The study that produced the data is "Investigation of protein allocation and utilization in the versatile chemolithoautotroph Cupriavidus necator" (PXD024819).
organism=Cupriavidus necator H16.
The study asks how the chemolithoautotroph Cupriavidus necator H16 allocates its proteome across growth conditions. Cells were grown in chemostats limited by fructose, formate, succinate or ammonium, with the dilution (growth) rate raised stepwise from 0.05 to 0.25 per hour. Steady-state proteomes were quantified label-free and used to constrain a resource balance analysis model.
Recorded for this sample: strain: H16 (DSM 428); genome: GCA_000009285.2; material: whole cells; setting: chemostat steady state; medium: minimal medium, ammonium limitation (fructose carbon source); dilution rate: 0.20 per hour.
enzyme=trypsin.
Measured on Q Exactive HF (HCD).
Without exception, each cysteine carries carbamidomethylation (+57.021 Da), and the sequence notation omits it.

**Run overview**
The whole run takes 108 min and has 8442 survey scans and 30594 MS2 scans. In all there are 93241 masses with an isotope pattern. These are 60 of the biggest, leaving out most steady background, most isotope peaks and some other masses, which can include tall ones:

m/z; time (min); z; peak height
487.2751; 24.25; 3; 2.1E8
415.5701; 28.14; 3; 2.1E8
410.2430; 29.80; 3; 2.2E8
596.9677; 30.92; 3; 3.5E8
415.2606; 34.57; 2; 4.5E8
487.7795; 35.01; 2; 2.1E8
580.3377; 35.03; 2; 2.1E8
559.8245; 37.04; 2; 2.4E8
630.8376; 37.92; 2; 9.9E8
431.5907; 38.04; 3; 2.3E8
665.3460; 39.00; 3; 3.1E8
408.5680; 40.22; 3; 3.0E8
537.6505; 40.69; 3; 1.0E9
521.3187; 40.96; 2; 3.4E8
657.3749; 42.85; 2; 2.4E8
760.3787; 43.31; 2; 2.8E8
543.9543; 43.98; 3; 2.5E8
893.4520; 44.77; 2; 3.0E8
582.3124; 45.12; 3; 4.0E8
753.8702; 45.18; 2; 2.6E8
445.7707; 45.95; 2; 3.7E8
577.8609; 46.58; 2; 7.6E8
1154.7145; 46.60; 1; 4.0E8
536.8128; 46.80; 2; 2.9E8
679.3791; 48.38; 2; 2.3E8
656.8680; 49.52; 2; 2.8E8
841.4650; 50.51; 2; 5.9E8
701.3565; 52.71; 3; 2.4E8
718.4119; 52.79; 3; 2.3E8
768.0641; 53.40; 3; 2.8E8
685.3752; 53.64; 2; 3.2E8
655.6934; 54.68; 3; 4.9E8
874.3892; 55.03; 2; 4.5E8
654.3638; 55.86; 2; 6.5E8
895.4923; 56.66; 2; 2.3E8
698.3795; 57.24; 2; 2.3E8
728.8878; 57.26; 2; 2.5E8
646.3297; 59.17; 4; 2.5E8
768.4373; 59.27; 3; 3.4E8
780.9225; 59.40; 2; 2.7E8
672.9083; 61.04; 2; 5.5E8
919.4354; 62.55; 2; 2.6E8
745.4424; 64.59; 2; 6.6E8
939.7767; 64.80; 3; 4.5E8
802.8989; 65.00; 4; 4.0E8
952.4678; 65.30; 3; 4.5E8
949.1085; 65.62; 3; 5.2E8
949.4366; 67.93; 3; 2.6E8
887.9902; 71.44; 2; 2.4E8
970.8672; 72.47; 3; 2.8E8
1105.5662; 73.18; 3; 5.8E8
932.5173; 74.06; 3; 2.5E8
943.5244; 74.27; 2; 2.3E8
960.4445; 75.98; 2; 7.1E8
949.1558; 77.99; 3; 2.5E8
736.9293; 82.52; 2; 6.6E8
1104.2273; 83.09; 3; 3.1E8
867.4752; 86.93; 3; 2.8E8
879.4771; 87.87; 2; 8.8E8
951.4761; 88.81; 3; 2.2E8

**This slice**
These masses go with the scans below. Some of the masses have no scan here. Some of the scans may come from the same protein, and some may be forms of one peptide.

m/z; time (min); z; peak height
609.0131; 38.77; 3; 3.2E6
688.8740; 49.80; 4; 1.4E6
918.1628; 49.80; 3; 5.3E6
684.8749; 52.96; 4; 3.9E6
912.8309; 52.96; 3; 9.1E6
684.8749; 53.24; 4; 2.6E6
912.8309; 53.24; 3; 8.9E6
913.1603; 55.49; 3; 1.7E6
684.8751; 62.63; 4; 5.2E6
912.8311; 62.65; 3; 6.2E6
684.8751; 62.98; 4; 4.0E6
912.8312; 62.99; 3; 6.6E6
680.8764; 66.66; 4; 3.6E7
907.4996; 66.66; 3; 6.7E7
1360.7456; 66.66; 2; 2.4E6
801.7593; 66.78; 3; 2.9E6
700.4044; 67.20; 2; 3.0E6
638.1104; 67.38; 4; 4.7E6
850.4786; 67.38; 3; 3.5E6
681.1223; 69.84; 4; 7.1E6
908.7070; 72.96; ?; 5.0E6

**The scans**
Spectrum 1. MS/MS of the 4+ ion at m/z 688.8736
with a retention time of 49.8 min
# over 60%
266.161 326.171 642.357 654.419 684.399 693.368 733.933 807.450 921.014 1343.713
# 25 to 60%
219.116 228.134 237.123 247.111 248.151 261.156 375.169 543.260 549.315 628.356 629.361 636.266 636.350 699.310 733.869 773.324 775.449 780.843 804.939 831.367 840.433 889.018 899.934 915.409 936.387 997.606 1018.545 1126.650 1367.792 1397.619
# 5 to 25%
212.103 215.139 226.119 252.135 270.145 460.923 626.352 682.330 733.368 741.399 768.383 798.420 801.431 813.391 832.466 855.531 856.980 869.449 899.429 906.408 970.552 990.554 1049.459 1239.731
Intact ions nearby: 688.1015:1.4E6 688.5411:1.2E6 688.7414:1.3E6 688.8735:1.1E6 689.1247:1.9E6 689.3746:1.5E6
What each peak is: y13(2+) = 684.399; y15(2+) = 807.450; y6 = 654.419; y18(2+) = 921.014; y14(2+) = 733.933; y10 = 1126.650; y13 = 1367.792; y9 = 997.606; internal GAVM(+15.99) = 375.169; y18-CH4SO(2+) = 889.018; internal PNALM(+15.99) = 543.260; y15-CH4SO(2+) = 775.449; internal VGA = 228.134; y19(2+) = 970.552; b8 = 813.391; y16(2+) = 856.980; y11 = 1239.731
Rank 1: GNPNALM(+15.99)VVGAVM(+15.99)VGAIETNKPPVTLK - high, 90%
Protein: Probable extra-cytoplasmic solute receptor,putative component of transport system, tripartite tricarboxylate transport (TTT) family (H16_A3718, Q0K5E7)

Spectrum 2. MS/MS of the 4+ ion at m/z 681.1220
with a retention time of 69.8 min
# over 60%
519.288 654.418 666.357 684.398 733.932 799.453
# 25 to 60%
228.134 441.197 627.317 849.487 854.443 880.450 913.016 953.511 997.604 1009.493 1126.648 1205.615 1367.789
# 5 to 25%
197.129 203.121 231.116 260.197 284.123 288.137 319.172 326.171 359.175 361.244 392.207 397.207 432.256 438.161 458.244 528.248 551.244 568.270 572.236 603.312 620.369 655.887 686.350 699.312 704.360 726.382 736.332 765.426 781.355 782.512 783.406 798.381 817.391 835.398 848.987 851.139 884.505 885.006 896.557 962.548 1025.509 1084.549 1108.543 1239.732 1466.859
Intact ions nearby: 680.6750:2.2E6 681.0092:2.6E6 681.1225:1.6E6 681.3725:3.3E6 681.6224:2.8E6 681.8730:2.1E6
Against scan 1, the neutral mass is about 31.01 Da lighter. The peaks in common include that scan's y6, y9, y10, y11, y13, y13(2+) and y14(2+).
What each peak is: y13(2+) = 684.398; y14(2+) = 733.932; y6 = 654.418; y15(2+) = 799.453; y18(2+) = 913.016; y10 = 1126.648; y13 = 1367.789; internal VGA = 228.134; y9 = 997.604; y16(2+) iso1 = 849.487; internal MV-CO = 203.121; b8 = 798.381; y16(2+) = 848.987; b8-NH3 = 781.355; b7 = 699.312; internal GAVM = 359.175; y11 = 1239.732; y3 = 361.244; internal MV = 231.116; b11 = 1025.509; y19(2+) = 962.548; b6-NH3 = 551.244; y12(2+) = 655.887; y8 = 896.557; y7 = 782.512; internal MVG = 288.137; y11(2+) = 620.369; y2 = 260.197; internal PV = 197.129; y17(2+) iso1 = 885.006; b5-NH3 = 438.161; b6 = 568.270; y14 = 1466.859; y17(2+) = 884.505
Rank 1: GN(+0.98)PNALMVVGAVMVGAIETNKPPVTLK - low, 60% / GNPN(+0.98)ALMVVGAVMVGAIETNKPPVTLK - very low, 35%
The peaks do not settle the modification site.
Protein: Probable extra-cytoplasmic solute receptor,putative component of transport system, tripartite tricarboxylate transport (TTT) family (H16_A3718, Q0K5E7)

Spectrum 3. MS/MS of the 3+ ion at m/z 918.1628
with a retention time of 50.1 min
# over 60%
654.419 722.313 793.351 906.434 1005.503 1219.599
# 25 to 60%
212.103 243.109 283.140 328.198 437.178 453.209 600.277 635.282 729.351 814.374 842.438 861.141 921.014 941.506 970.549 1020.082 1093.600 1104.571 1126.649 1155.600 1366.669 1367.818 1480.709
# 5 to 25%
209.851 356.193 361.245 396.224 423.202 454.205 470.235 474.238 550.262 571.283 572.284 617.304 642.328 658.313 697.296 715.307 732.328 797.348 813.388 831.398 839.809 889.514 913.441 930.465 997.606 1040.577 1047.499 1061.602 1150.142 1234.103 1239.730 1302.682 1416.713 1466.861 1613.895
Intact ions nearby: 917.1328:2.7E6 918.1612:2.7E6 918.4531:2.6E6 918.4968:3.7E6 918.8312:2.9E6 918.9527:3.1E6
The same neutral mass as scan 1, at another charge and at about the same time. Shared peaks include that scan's b8, y6, y9, y10, y11, y18(2+) and y19(2+).
What each peak is: y6 = 654.419; y18(2+) = 921.014; y19(2+) = 970.549; y25(3+) = 861.141; b5-NH3 = 437.178; y10 = 1126.649; internal PNA = 283.140; y20(2+) = 1020.082; y21(2+) = 1093.600; y9 = 997.606; b5 = 454.205; y21-CH4SO(2+) = 1061.602; y11 = 1239.730; b6-NH3 = 550.262; b8 = 813.388; y14 = 1466.861; y22(2+) = 1150.142; internal PNALM(+15.99)V = 642.328; internal PNAL = 396.224; b7-NH3 = 697.296; y3 = 361.245; y15 = 1613.895
Rank 1: GNPNALM(+15.99)VVGAVM(+15.99)VGAIETNKPPVTLK - high, 90%
Protein: Probable extra-cytoplasmic solute receptor,putative component of transport system, tripartite tricarboxylate transport (TTT) family (H16_A3718, Q0K5E7)
Probable co-eluting peptide: AGNLNFDVVIASPDTM(+15.99)R [z=2] - b3 = 243.109; b4 = 356.193; y3 = 423.202; b5 = 470.235; b6 = 617.304; y5 = 635.282; y6 = 722.313; b7 = 732.328; y7 = 793.351; b8 = 831.398; y8 = 906.434; b9 = 930.465; y9 = 1005.503; y10 = 1104.571; y11 = 1219.599; y12 = 1366.669; y13 = 1480.709

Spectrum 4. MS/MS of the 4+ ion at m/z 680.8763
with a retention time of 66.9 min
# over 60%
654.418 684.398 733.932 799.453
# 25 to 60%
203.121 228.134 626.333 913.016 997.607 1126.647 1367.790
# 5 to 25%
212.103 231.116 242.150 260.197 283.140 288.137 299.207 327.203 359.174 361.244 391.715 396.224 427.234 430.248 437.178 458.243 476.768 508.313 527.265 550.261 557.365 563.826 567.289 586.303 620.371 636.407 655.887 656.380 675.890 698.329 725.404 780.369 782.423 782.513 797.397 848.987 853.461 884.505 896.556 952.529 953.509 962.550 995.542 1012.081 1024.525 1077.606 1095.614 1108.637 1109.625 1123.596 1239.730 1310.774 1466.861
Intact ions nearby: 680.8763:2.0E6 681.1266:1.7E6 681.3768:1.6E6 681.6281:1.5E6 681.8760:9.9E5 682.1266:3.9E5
Relative to scan 1, the neutral mass is about 31.99 Da lighter. The peaks in common include scan 1's y6, y9, y10, y11, y13, y13(2+) and y14(2+).
What each peak is: y13(2+) = 684.398; y14(2+) = 733.932; y15(2+) = 799.453; y6 = 654.418; y18(2+) = 913.016; y10 = 1126.647; y13 = 1367.790; internal PNALMV = 626.333; internal VGA = 228.134; y9 = 997.607; internal MV-CO = 203.121; b8 = 797.397; y16(2+) = 848.987; internal GAVM = 359.174; b7 = 698.329; y3 = 361.244; internal PNA = 283.140; y19(2+) = 962.550; internal MV = 231.116; y11 = 1239.730; internal PNALM = 527.265; b6-NH3 = 550.261; internal PNAL = 396.224; b8-NH3 = 780.369; internal NP = 212.103; y8 = 896.556; y12(2+) = 655.887; b5-NH3 = 437.178; y11(2+) = 620.371; b11 = 1024.525; y2 = 260.197; b6 = 567.289; y7 = 782.513; y14 = 1466.861; y17(2+) = 884.505; internal GAI = 242.150; b12 = 1123.596; y10(2+) = 563.826; internal VVGA = 327.203; internal MVG = 288.137; y10-H2O = 1108.637; y20(2+) = 1012.081; y13-NH3(2+) = 675.890; y12 = 1310.774; y21(2+) = 1077.606; y5 = 557.365; y10-NH3 = 1109.625; internal PPVTL = 508.313; y6-H2O = 636.407
Rank 1: GNPNALMVVGAVMVGAIETNKPPVTLK - very high, 99%
Protein: Probable extra-cytoplasmic solute receptor,putative component of transport system, tripartite tricarboxylate transport (TTT) family (H16_A3718, Q0K5E7)

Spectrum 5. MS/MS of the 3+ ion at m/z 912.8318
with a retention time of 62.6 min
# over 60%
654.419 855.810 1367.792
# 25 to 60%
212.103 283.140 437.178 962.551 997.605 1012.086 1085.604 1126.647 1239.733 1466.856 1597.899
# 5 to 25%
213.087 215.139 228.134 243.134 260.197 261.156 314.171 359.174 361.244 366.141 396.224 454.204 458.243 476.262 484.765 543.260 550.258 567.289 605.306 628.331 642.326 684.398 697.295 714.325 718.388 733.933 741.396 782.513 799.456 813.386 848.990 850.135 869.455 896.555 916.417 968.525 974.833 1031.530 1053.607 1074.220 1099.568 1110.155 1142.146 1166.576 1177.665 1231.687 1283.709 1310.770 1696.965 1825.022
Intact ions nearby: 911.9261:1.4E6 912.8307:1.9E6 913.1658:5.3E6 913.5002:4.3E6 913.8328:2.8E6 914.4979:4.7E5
Relative to scan 1, this peptide measures about 15.99 Da lighter. Recurring here: that scan's b8, y6, y9, y10, y11, y13, y13(2+) and y14(2+). Moved by the same mass, divided by the ion's charge: that scan's y15(2+) to 799.456, y16(2+) to 848.990, y19(2+) to 962.551.
What each peak is: y6 = 654.419; y13 = 1367.792; y25(3+) = 855.810; y10 = 1126.647; internal NP = 212.103; internal PNA = 283.140; y19(2+) = 962.551; b5-NH3 = 437.178; y9 = 997.605; y11 = 1239.733; y14 = 1466.856; y21(2+) = 1085.604; y20(2+) = 1012.086; y15 = 1597.899; y3 = 361.244; internal TL = 215.139; y22(2+) = 1142.146; b6-NH3 = 550.258; b5 = 454.204; y12 = 1310.770; internal AIE = 314.171; internal IE = 243.134; y18 = 1825.022; internal PNAL = 396.224; internal PNALM(+15.99)V = 642.326; b4-NH3 = 366.141; internal PNALM(+15.99) = 543.260; y8 = 896.555; internal VGA = 228.134; y7 = 782.513; y23(2+) = 1177.665; y15(2+) = 799.456; b6 = 567.289; y14(2+) = 733.933; y21-CH4SO(2+) = 1053.607; y13(2+) = 684.398; y16 = 1696.965; y16(2+) = 848.990; b8 = 813.386; y2 = 260.197; b7 = 714.325; b7-NH3 = 697.295; internal GAVM = 359.174
Rank 1: GNPNALM(+15.99)VVGAVMVGAIETNKPPVTLK - very high, 99%
Protein: Probable extra-cytoplasmic solute receptor,putative component of transport system, tripartite tricarboxylate transport (TTT) family (H16_A3718, Q0K5E7)

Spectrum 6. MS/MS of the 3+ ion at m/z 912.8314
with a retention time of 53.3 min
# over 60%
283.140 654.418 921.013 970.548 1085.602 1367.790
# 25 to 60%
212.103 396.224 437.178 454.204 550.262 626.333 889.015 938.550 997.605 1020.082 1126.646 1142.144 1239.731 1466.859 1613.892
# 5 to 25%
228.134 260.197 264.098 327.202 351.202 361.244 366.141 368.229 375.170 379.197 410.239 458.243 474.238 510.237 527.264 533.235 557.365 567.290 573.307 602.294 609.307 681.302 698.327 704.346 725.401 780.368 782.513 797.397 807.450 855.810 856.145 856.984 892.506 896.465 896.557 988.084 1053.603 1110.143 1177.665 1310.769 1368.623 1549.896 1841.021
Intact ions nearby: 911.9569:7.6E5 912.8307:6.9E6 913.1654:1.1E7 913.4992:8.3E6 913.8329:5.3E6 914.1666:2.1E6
The same precursor as scan 5, but 9 min earlier. A modification may sit on another residue here, which would move the fragments between the two sites. The peaks in common include scan 5's y11, y12, y13, y14, y21(2+), y22(2+), y23(2+) and y25(3+).
What each peak is: y6 = 654.418; y13 = 1367.790; y18(2+) = 921.013; y19(2+) = 970.548; internal PNA = 283.140; y21(2+) = 1085.602; b5-NH3 = 437.178; internal NP = 212.103; y20(2+) = 1020.082; y10 = 1126.646; b6-NH3 = 550.262; y11 = 1239.731; internal PNAL = 396.224; b5 = 454.204; y9 = 997.605; y14 = 1466.859; y18-CH4SO(2+) = 889.015; y19-CH4SO(2+) = 938.550; y22(2+) = 1142.144; y15 = 1613.892; internal PNALMV = 626.333; internal PNALM = 527.264; b6 = 567.290; y21-CH4SO(2+) = 1053.603; y3 = 361.244; y12 = 1310.769; b8 = 797.397; internal GAVM(+15.99) = 375.170; y15(2+) = 807.450; b4-NH3 = 366.141; y20-CH4SO(2+) = 988.084; b7-NH3 = 681.302; y16(2+) = 856.984; b7 = 698.327; y25(3+) iso1 = 856.145; y17(2+) = 892.506; b8-NH3 = 780.368; y7 = 782.513; internal VGA = 228.134; y8 = 896.557; y15-CH4SO = 1549.896; y18 = 1841.021; y23(2+) = 1177.665; internal VVGA = 327.202; y22-CH4SO(2+) = 1110.143; y2 = 260.197; y5 = 557.365; y25(3+) = 855.810; b9 = 896.465
Rank 1: GNPNALMVVGAVM(+15.99)VGAIETNKPPVTLK - very high, 99%
Protein: Probable extra-cytoplasmic solute receptor,putative component of transport system, tripartite tricarboxylate transport (TTT) family (H16_A3718, Q0K5E7)

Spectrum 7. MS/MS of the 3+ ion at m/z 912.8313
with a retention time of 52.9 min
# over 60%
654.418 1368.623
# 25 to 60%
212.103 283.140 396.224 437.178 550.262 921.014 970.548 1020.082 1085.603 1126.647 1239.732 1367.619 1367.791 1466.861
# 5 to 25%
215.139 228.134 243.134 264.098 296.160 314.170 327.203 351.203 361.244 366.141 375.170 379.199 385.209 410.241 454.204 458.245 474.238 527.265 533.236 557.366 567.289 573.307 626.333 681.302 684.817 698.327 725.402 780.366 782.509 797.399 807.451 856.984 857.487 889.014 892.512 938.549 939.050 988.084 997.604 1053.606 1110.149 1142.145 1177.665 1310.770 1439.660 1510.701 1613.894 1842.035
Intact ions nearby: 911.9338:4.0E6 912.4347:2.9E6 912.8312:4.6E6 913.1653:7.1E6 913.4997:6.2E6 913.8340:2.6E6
The same precursor as scan 6 and at about the same time. The peaks in common include that scan's y15(2+), y16(2+), y18(2+), y19(2+), y20(2+), y21(2+), y22(2+) and y23(2+).
What each peak is: y6 = 654.418; internal PNA = 283.140; y13 = 1367.791; y19(2+) = 970.548; y18(2+) = 921.014; internal NP = 212.103; y21(2+) = 1085.603; y20(2+) = 1020.082; b5-NH3 = 437.178; y10 = 1126.647; b6-NH3 = 550.262; internal PNAL = 396.224; y11 = 1239.732; y14 = 1466.861; b5 = 454.204; internal PNALMV = 626.333; y18-CH4SO(2+) = 889.014; y22(2+) = 1142.145; b6 = 567.289; y15 = 1613.894; y19-CH4SO(2+) iso1 = 939.050; internal PNALM = 527.265; y15(2+) = 807.451; y9 = 997.604; b7-NH3 = 681.302; b7 = 698.327; y16(2+) iso1 = 857.487; y19-CH4SO(2+) = 938.549; y3 = 361.244; internal GAVM(+15.99) = 375.170; internal AIE = 314.170; y21-CH4SO(2+) = 1053.606; y12 = 1310.770; b8 = 797.399; y20-CH4SO(2+) = 988.084; y16(2+) = 856.984; b8-NH3 = 780.366; b4-NH3 = 366.141; internal AIE-H2O = 296.160; y23(2+) = 1177.665; internal VVGA = 327.203; internal VGA = 228.134; internal IE = 243.134; internal TL = 215.139; y5 = 557.366; y7 = 782.509; y22-CH4SO(2+) = 1110.149
Rank 1: GNPNALMVVGAVM(+15.99)VGAIETNKPPVTLK - very high, 99%
Protein: Probable extra-cytoplasmic solute receptor,putative component of transport system, tripartite tricarboxylate transport (TTT) family (H16_A3718, Q0K5E7)

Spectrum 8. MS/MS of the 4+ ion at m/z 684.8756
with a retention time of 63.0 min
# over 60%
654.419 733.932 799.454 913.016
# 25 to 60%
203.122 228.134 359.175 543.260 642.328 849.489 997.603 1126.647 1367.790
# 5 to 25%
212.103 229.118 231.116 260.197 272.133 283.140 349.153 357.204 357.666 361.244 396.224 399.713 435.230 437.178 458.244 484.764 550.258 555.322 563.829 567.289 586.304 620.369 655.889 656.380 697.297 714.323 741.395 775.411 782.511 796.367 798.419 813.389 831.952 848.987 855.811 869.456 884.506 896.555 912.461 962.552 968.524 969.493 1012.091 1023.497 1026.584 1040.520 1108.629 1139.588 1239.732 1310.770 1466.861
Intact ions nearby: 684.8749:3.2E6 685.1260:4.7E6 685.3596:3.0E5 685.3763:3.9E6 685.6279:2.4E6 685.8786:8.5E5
The same neutral mass as scan 5, at another charge and at about the same time. Recurring here: that scan's y13, y14, y14(2+), y15(2+), y16(2+), y19(2+), y20(2+) and y25(3+).
What each peak is: y18(2+) = 913.016; y15(2+) = 799.454; y14(2+) = 733.932; y6 = 654.419; y10 = 1126.647; y13 = 1367.790; internal PNALM(+15.99)V = 642.328; internal VGA = 228.134; y9 = 997.603; internal PNALM(+15.99) = 543.260; internal GAVM = 359.175; y16(2+) iso1 = 849.489; internal VM-CO = 203.122; b8 = 813.389; y11 = 1239.732; y3 = 361.244; y19(2+) = 962.552; y16(2+) = 848.987; b7 = 714.323; b11 = 1040.520; internal VM = 231.116; y11(2+) = 620.369; b8-NH3 = 796.367; b7-NH3 = 697.297; b5-NH3 = 437.178; y8 = 896.555; y17(2+) = 884.506; internal PNA = 283.140; internal NP = 212.103; y14 = 1466.861; internal PNAL = 396.224; y2 = 260.197; y7 = 782.511; b6-NH3 = 550.258; b12 = 1139.588; b6 = 567.289; y25(3+) = 855.811; y12(2+) = 655.889; y12 = 1310.770; y20(2+) = 1012.091; b9 = 912.461; y10-H2O = 1108.629; y10(2+) = 563.829; b11-NH3 = 1023.497
Rank 1: GNPNALM(+15.99)VVGAVMVGAIETNKPPVTLK - very high, 99%
Protein: Probable extra-cytoplasmic solute receptor,putative component of transport system, tripartite tricarboxylate transport (TTT) family (H16_A3718, Q0K5E7)

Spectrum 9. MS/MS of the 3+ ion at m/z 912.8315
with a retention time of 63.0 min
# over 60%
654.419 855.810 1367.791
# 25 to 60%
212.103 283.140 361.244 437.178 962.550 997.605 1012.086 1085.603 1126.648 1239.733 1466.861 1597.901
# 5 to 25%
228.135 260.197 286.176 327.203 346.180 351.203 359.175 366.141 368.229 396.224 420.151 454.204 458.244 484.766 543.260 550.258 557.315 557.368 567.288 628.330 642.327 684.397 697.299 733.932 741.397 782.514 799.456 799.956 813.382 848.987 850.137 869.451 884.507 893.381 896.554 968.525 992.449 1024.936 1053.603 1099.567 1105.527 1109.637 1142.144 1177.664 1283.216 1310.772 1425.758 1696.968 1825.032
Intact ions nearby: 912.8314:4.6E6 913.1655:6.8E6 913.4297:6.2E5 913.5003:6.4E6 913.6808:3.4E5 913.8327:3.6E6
The same precursor as scan 6, but 10 min later. A modification may sit on another residue here, which would move the fragments between the two sites. Shared peaks include scan 6's y11, y12, y13, y14, y21(2+), y22(2+), y23(2+) and y25(3+).
What each peak is: y6 = 654.419; y13 = 1367.791; y25(3+) = 855.810; b5-NH3 = 437.178; y10 = 1126.648; y19(2+) = 962.550; internal NP = 212.103; internal PNA = 283.140; y15 = 1597.901; y14 = 1466.861; y21(2+) = 1085.603; y11 = 1239.733; y9 = 997.605; y20(2+) = 1012.086; y3 = 361.244; b5 = 454.204; y22(2+) = 1142.144; internal PNAL = 396.224; b6-NH3 = 550.258; y21-CH4SO(2+) = 1053.603; y12 = 1310.772; b4-NH3 = 366.141; internal PNALM(+15.99)V = 642.327; internal PNALM(+15.99) = 543.260; b6 = 567.288; y7 = 782.514; y8 = 896.554; y18 = 1825.032; y13(2+) = 684.397; y14(2+) = 733.932; y15(2+) iso1 = 799.956; y16(2+) = 848.987; y16 = 1696.968; internal VGA = 228.135; y15(2+) = 799.456; internal GAVM = 359.175; y23(2+) = 1177.664; y17(2+) = 884.507; internal VVGA = 327.203; b7-NH3 = 697.299; y5 = 557.368; internal M(+15.99)VV = 346.180; y25(2+) = 1283.216; y2 = 260.197
Rank 1: GNPNALM(+15.99)VVGAVMVGAIETNKPPVTLK - very high, 99%
Protein: Probable extra-cytoplasmic solute receptor,putative component of transport system, tripartite tricarboxylate transport (TTT) family (H16_A3718, Q0K5E7)

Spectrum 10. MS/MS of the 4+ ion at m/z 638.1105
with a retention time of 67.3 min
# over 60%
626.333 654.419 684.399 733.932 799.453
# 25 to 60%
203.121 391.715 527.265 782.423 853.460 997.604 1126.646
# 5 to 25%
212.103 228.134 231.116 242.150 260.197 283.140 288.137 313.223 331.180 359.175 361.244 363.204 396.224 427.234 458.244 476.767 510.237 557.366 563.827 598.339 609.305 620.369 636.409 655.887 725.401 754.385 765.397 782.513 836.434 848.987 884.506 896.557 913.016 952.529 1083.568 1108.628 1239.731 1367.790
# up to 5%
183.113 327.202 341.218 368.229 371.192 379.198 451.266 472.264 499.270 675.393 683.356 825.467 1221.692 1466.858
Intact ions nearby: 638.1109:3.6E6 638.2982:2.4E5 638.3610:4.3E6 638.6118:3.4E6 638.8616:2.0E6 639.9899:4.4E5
Compared with scan 4, this peptide measures about 171.06 Da lighter. Shared peaks include scan 4's y13, y13(2+), y14, y14(2+), y15(2+), y16(2+), y17(2+) and y18(2+). Shifted by that mass: scan 4's b6 to 396.224 (b4 here), b7 to 527.265 (b5 here), b8 to 626.333 (b6 here), b11 to 853.460 (b9 here), b12 to 952.529 (b10 here).
What each peak is: y13(2+) = 684.399; y14(2+) = 733.932; y15(2+) = 799.453; y6 = 654.419; b6 = 626.333; b9 = 853.460; b5 = 527.265; b8 = 782.423; y10 = 1126.646; internal MV-CO = 203.121; y9 = 997.604; b10 = 952.529; internal VGA = 228.134; b4 = 396.224; b3 = 283.140; internal GAVM = 359.175; y18(2+) = 913.016; y13 = 1367.790; internal MV = 231.116; y3 = 361.244; y16(2+) = 848.987; y11(2+) = 620.369; y11 = 1239.731; b7 = 725.401; y8 = 896.557; y12(2+) = 655.887; y7 = 782.513; y2 = 260.197; b5-NH3 = 510.237; b9-NH3 = 836.434; b2 = 212.103; internal MVG = 288.137; y10-H2O = 1108.628; internal GAI = 242.150; b6-NH3 = 609.305; b11 = 1083.568; y10(2+) = 563.827; b8-NH3 = 765.397; a6 = 598.339; y5 = 557.366; y6-H2O = 636.409; y17(2+) = 884.506; y13-H2O(2+) = 675.393; a4 = 368.229; internal VGAI = 341.218; internal GAIE = 371.192; b4-NH3 = 379.198; a9 = 825.467; y14 = 1466.858; a5 = 499.270; internal VVGA = 327.202
Rank 1: PNALMVVGAVMVGAIETNKPPVTLK - very high, 99%
Protein: Probable extra-cytoplasmic solute receptor,putative component of transport system, tripartite tricarboxylate transport (TTT) family (H16_A3718, Q0K5E7)

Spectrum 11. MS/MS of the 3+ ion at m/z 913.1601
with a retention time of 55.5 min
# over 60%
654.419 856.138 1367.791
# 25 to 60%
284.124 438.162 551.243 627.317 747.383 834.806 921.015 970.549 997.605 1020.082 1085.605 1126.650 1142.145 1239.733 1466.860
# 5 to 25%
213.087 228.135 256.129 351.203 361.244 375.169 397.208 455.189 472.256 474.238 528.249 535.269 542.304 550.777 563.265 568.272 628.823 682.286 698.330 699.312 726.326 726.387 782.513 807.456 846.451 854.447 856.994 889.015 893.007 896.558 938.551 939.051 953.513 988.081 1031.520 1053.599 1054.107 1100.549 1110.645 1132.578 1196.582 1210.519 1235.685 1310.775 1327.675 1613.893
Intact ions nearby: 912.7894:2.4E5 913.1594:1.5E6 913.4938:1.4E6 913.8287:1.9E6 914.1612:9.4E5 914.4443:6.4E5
Relative to scan 5, the neutral mass is about 0.98 Da heavier. Recurring here: that scan's y9, y10, y11, y12, y13, y14, y21(2+) and y22(2+). Moved by the same mass: that scan's b5 to 455.189, b6 to 568.272.
What each peak is: y6 = 654.419; y13 = 1367.791; y19(2+) = 970.549; y18(2+) = 921.015; y10 = 1126.650; b5-NH3 = 438.162; y20(2+) = 1020.082; y21(2+) = 1085.605; y11 = 1239.733; y9 = 997.605; b6-NH3 = 551.243; y22(2+) = 1142.145; y14 = 1466.860; y19-CH4SO(2+) iso1 = 939.051; y18-CH4SO(2+) = 889.015; y3 = 361.244; b6 = 568.272; y15 = 1613.893; y19-CH4SO(2+) = 938.551; y21-CH4SO(2+) iso1 = 1054.107; y8 = 896.558; y12 = 1310.775; internal N(+0.98)P = 213.087; internal GAVM(+15.99) = 375.169; y7 = 782.513; b7-NH3 = 682.286; b7 = 699.312; b5 = 455.189; internal VGA = 228.135; y20-CH4SO(2+) = 988.081; y15(2+) = 807.456; y21-CH4SO(2+) = 1053.599
Rank 1: GN(+0.98)PNALMVVGAVM(+15.99)VGAIETNKPPVTLK - moderate, 75% / GNPN(+0.98)ALMVVGAVM(+15.99)VGAIETNKPPVTLK - very low, 15%
The peaks do not settle the modification site.
Protein: Probable extra-cytoplasmic solute receptor,putative component of transport system, tripartite tricarboxylate transport (TTT) family (H16_A3718, Q0K5E7)

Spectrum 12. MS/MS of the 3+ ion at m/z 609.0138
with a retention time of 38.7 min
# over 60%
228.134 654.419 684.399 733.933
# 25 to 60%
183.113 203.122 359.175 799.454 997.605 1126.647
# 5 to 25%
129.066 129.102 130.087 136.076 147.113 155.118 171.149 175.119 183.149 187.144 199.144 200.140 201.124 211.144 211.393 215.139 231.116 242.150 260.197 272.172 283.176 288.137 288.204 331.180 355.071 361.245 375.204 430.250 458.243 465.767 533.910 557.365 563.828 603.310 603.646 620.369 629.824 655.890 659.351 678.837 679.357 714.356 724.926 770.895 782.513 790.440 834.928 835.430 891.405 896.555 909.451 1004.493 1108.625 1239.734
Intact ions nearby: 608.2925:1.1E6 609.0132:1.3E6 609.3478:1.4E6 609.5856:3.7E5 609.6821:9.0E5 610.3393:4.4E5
Compared with scan 10, the neutral mass is about 724.39 Da lighter. Recurring here: scan 10's y10, y10(2+), y11, y11(2+), y12(2+), y13(2+), y14(2+) and y15(2+). Shifted by that mass: scan 10's b9 to 129.066 (b2 here), b10 to 228.134 (b3 here), b11 to 359.175 (b4 here).
What each peak is: b3 = 228.134; y13(2+) = 684.399; y14(2+) = 733.933; y6 = 654.419; internal VM-CO = 203.122; y15(2+) = 799.454; b4 = 359.175; y10 = 1126.647; internal VT-H2O = 183.113; y9 = 997.605; internal VM = 231.116; y1-H2O = 129.102; y1 = 147.113; internal TL-CO = 187.144; y3 = 361.245; internal TL = 215.139; a3 = 200.140; y11(2+) = 620.369; y8 = 896.555; a4 = 331.180; y12(2+) = 655.890; y2 = 260.197; y7 = 782.513; y15-H2O(2+) = 790.440; internal MVG = 288.137; b2 = 129.066; internal GAI = 242.150; internal VT = 201.124; y10(2+) = 563.828; y11 = 1239.734; y1-NH3 = 130.087; b5 = 458.243; y5 = 557.365; a5 = 430.250; y14-H2O(2+) = 724.926
Rank 1: GAVMVGAIETNKPPVTLK - very high, 99%
Protein: Probable extra-cytoplasmic solute receptor,putative component of transport system, tripartite tricarboxylate transport (TTT) family (H16_A3718, Q0K5E7)

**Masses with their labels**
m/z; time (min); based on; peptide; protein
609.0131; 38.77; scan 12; GAVMVGAIETNKPPVTLK; Probable extra-cytoplasmic solute receptor,putative component of transport system, tripartite tricarboxylate transport (TTT) family (Q0K5E7)
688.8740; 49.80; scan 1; GNPNALM(+15.99)VVGAVM(+15.99)VGAIETNKPPVTLK; Probable extra-cytoplasmic solute receptor,putative component of transport system, tripartite tricarboxylate transport (TTT) family (Q0K5E7)
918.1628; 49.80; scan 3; GNPNALM(+15.99)VVGAVM(+15.99)VGAIETNKPPVTLK; Probable extra-cytoplasmic solute receptor,putative component of transport system, tripartite tricarboxylate transport (TTT) family (Q0K5E7)
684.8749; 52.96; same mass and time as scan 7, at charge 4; GNPNALMVVGAVM(+15.99)VGAIETNKPPVTLK; Probable extra-cytoplasmic solute receptor,putative component of transport system, tripartite tricarboxylate transport (TTT) family (Q0K5E7)
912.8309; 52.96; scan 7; GNPNALMVVGAVM(+15.99)VGAIETNKPPVTLK; Probable extra-cytoplasmic solute receptor,putative component of transport system, tripartite tricarboxylate transport (TTT) family (Q0K5E7)
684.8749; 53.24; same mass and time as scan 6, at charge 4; GNPNALMVVGAVM(+15.99)VGAIETNKPPVTLK; Probable extra-cytoplasmic solute receptor,putative component of transport system, tripartite tricarboxylate transport (TTT) family (Q0K5E7)
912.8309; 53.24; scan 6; GNPNALMVVGAVM(+15.99)VGAIETNKPPVTLK; Probable extra-cytoplasmic solute receptor,putative component of transport system, tripartite tricarboxylate transport (TTT) family (Q0K5E7)
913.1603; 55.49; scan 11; GN(+0.98)PNALMVVGAVM(+15.99)VGAIETNKPPVTLK (site uncertain); Probable extra-cytoplasmic solute receptor,putative component of transport system, tripartite tricarboxylate transport (TTT) family (Q0K5E7)
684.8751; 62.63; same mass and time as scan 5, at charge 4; GNPNALM(+15.99)VVGAVMVGAIETNKPPVTLK; Probable extra-cytoplasmic solute receptor,putative component of transport system, tripartite tricarboxylate transport (TTT) family (Q0K5E7)
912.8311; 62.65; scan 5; GNPNALM(+15.99)VVGAVMVGAIETNKPPVTLK; Probable extra-cytoplasmic solute receptor,putative component of transport system, tripartite tricarboxylate transport (TTT) family (Q0K5E7)
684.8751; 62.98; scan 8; GNPNALM(+15.99)VVGAVMVGAIETNKPPVTLK; Probable extra-cytoplasmic solute receptor,putative component of transport system, tripartite tricarboxylate transport (TTT) family (Q0K5E7)
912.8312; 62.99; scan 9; GNPNALM(+15.99)VVGAVMVGAIETNKPPVTLK; Probable extra-cytoplasmic solute receptor,putative component of transport system, tripartite tricarboxylate transport (TTT) family (Q0K5E7)
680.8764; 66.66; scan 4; GNPNALMVVGAVMVGAIETNKPPVTLK; Probable extra-cytoplasmic solute receptor,putative component of transport system, tripartite tricarboxylate transport (TTT) family (Q0K5E7)
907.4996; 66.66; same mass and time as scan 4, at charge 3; GNPNALMVVGAVMVGAIETNKPPVTLK; Probable extra-cytoplasmic solute receptor,putative component of transport system, tripartite tricarboxylate transport (TTT) family (Q0K5E7)
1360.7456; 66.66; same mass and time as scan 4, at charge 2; GNPNALMVVGAVMVGAIETNKPPVTLK; Probable extra-cytoplasmic solute receptor,putative component of transport system, tripartite tricarboxylate transport (TTT) family (Q0K5E7)
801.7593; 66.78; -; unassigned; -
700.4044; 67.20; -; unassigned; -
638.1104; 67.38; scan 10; PNALMVVGAVMVGAIETNKPPVTLK; Probable extra-cytoplasmic solute receptor,putative component of transport system, tripartite tricarboxylate transport (TTT) family (Q0K5E7)
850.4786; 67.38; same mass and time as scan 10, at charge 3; PNALMVVGAVMVGAIETNKPPVTLK; Probable extra-cytoplasmic solute receptor,putative component of transport system, tripartite tricarboxylate transport (TTT) family (Q0K5E7)
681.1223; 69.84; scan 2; GN(+0.98)PNALMVVGAVMVGAIETNKPPVTLK (site uncertain); Probable extra-cytoplasmic solute receptor,putative component of transport system, tripartite tricarboxylate transport (TTT) family (Q0K5E7)
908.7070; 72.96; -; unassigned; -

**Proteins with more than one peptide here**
- Scans 1, 2, 3, 4, 5, 6, 7, 8, 9, 10, 11 and 12: 3 peptides of Probable extra-cytoplasmic solute receptor,putative component of transport system, tripartite tricarboxylate transport (TTT) family (H16_A3718, Q0K5E7). These scans cover residues 88-114 of its 322 residues.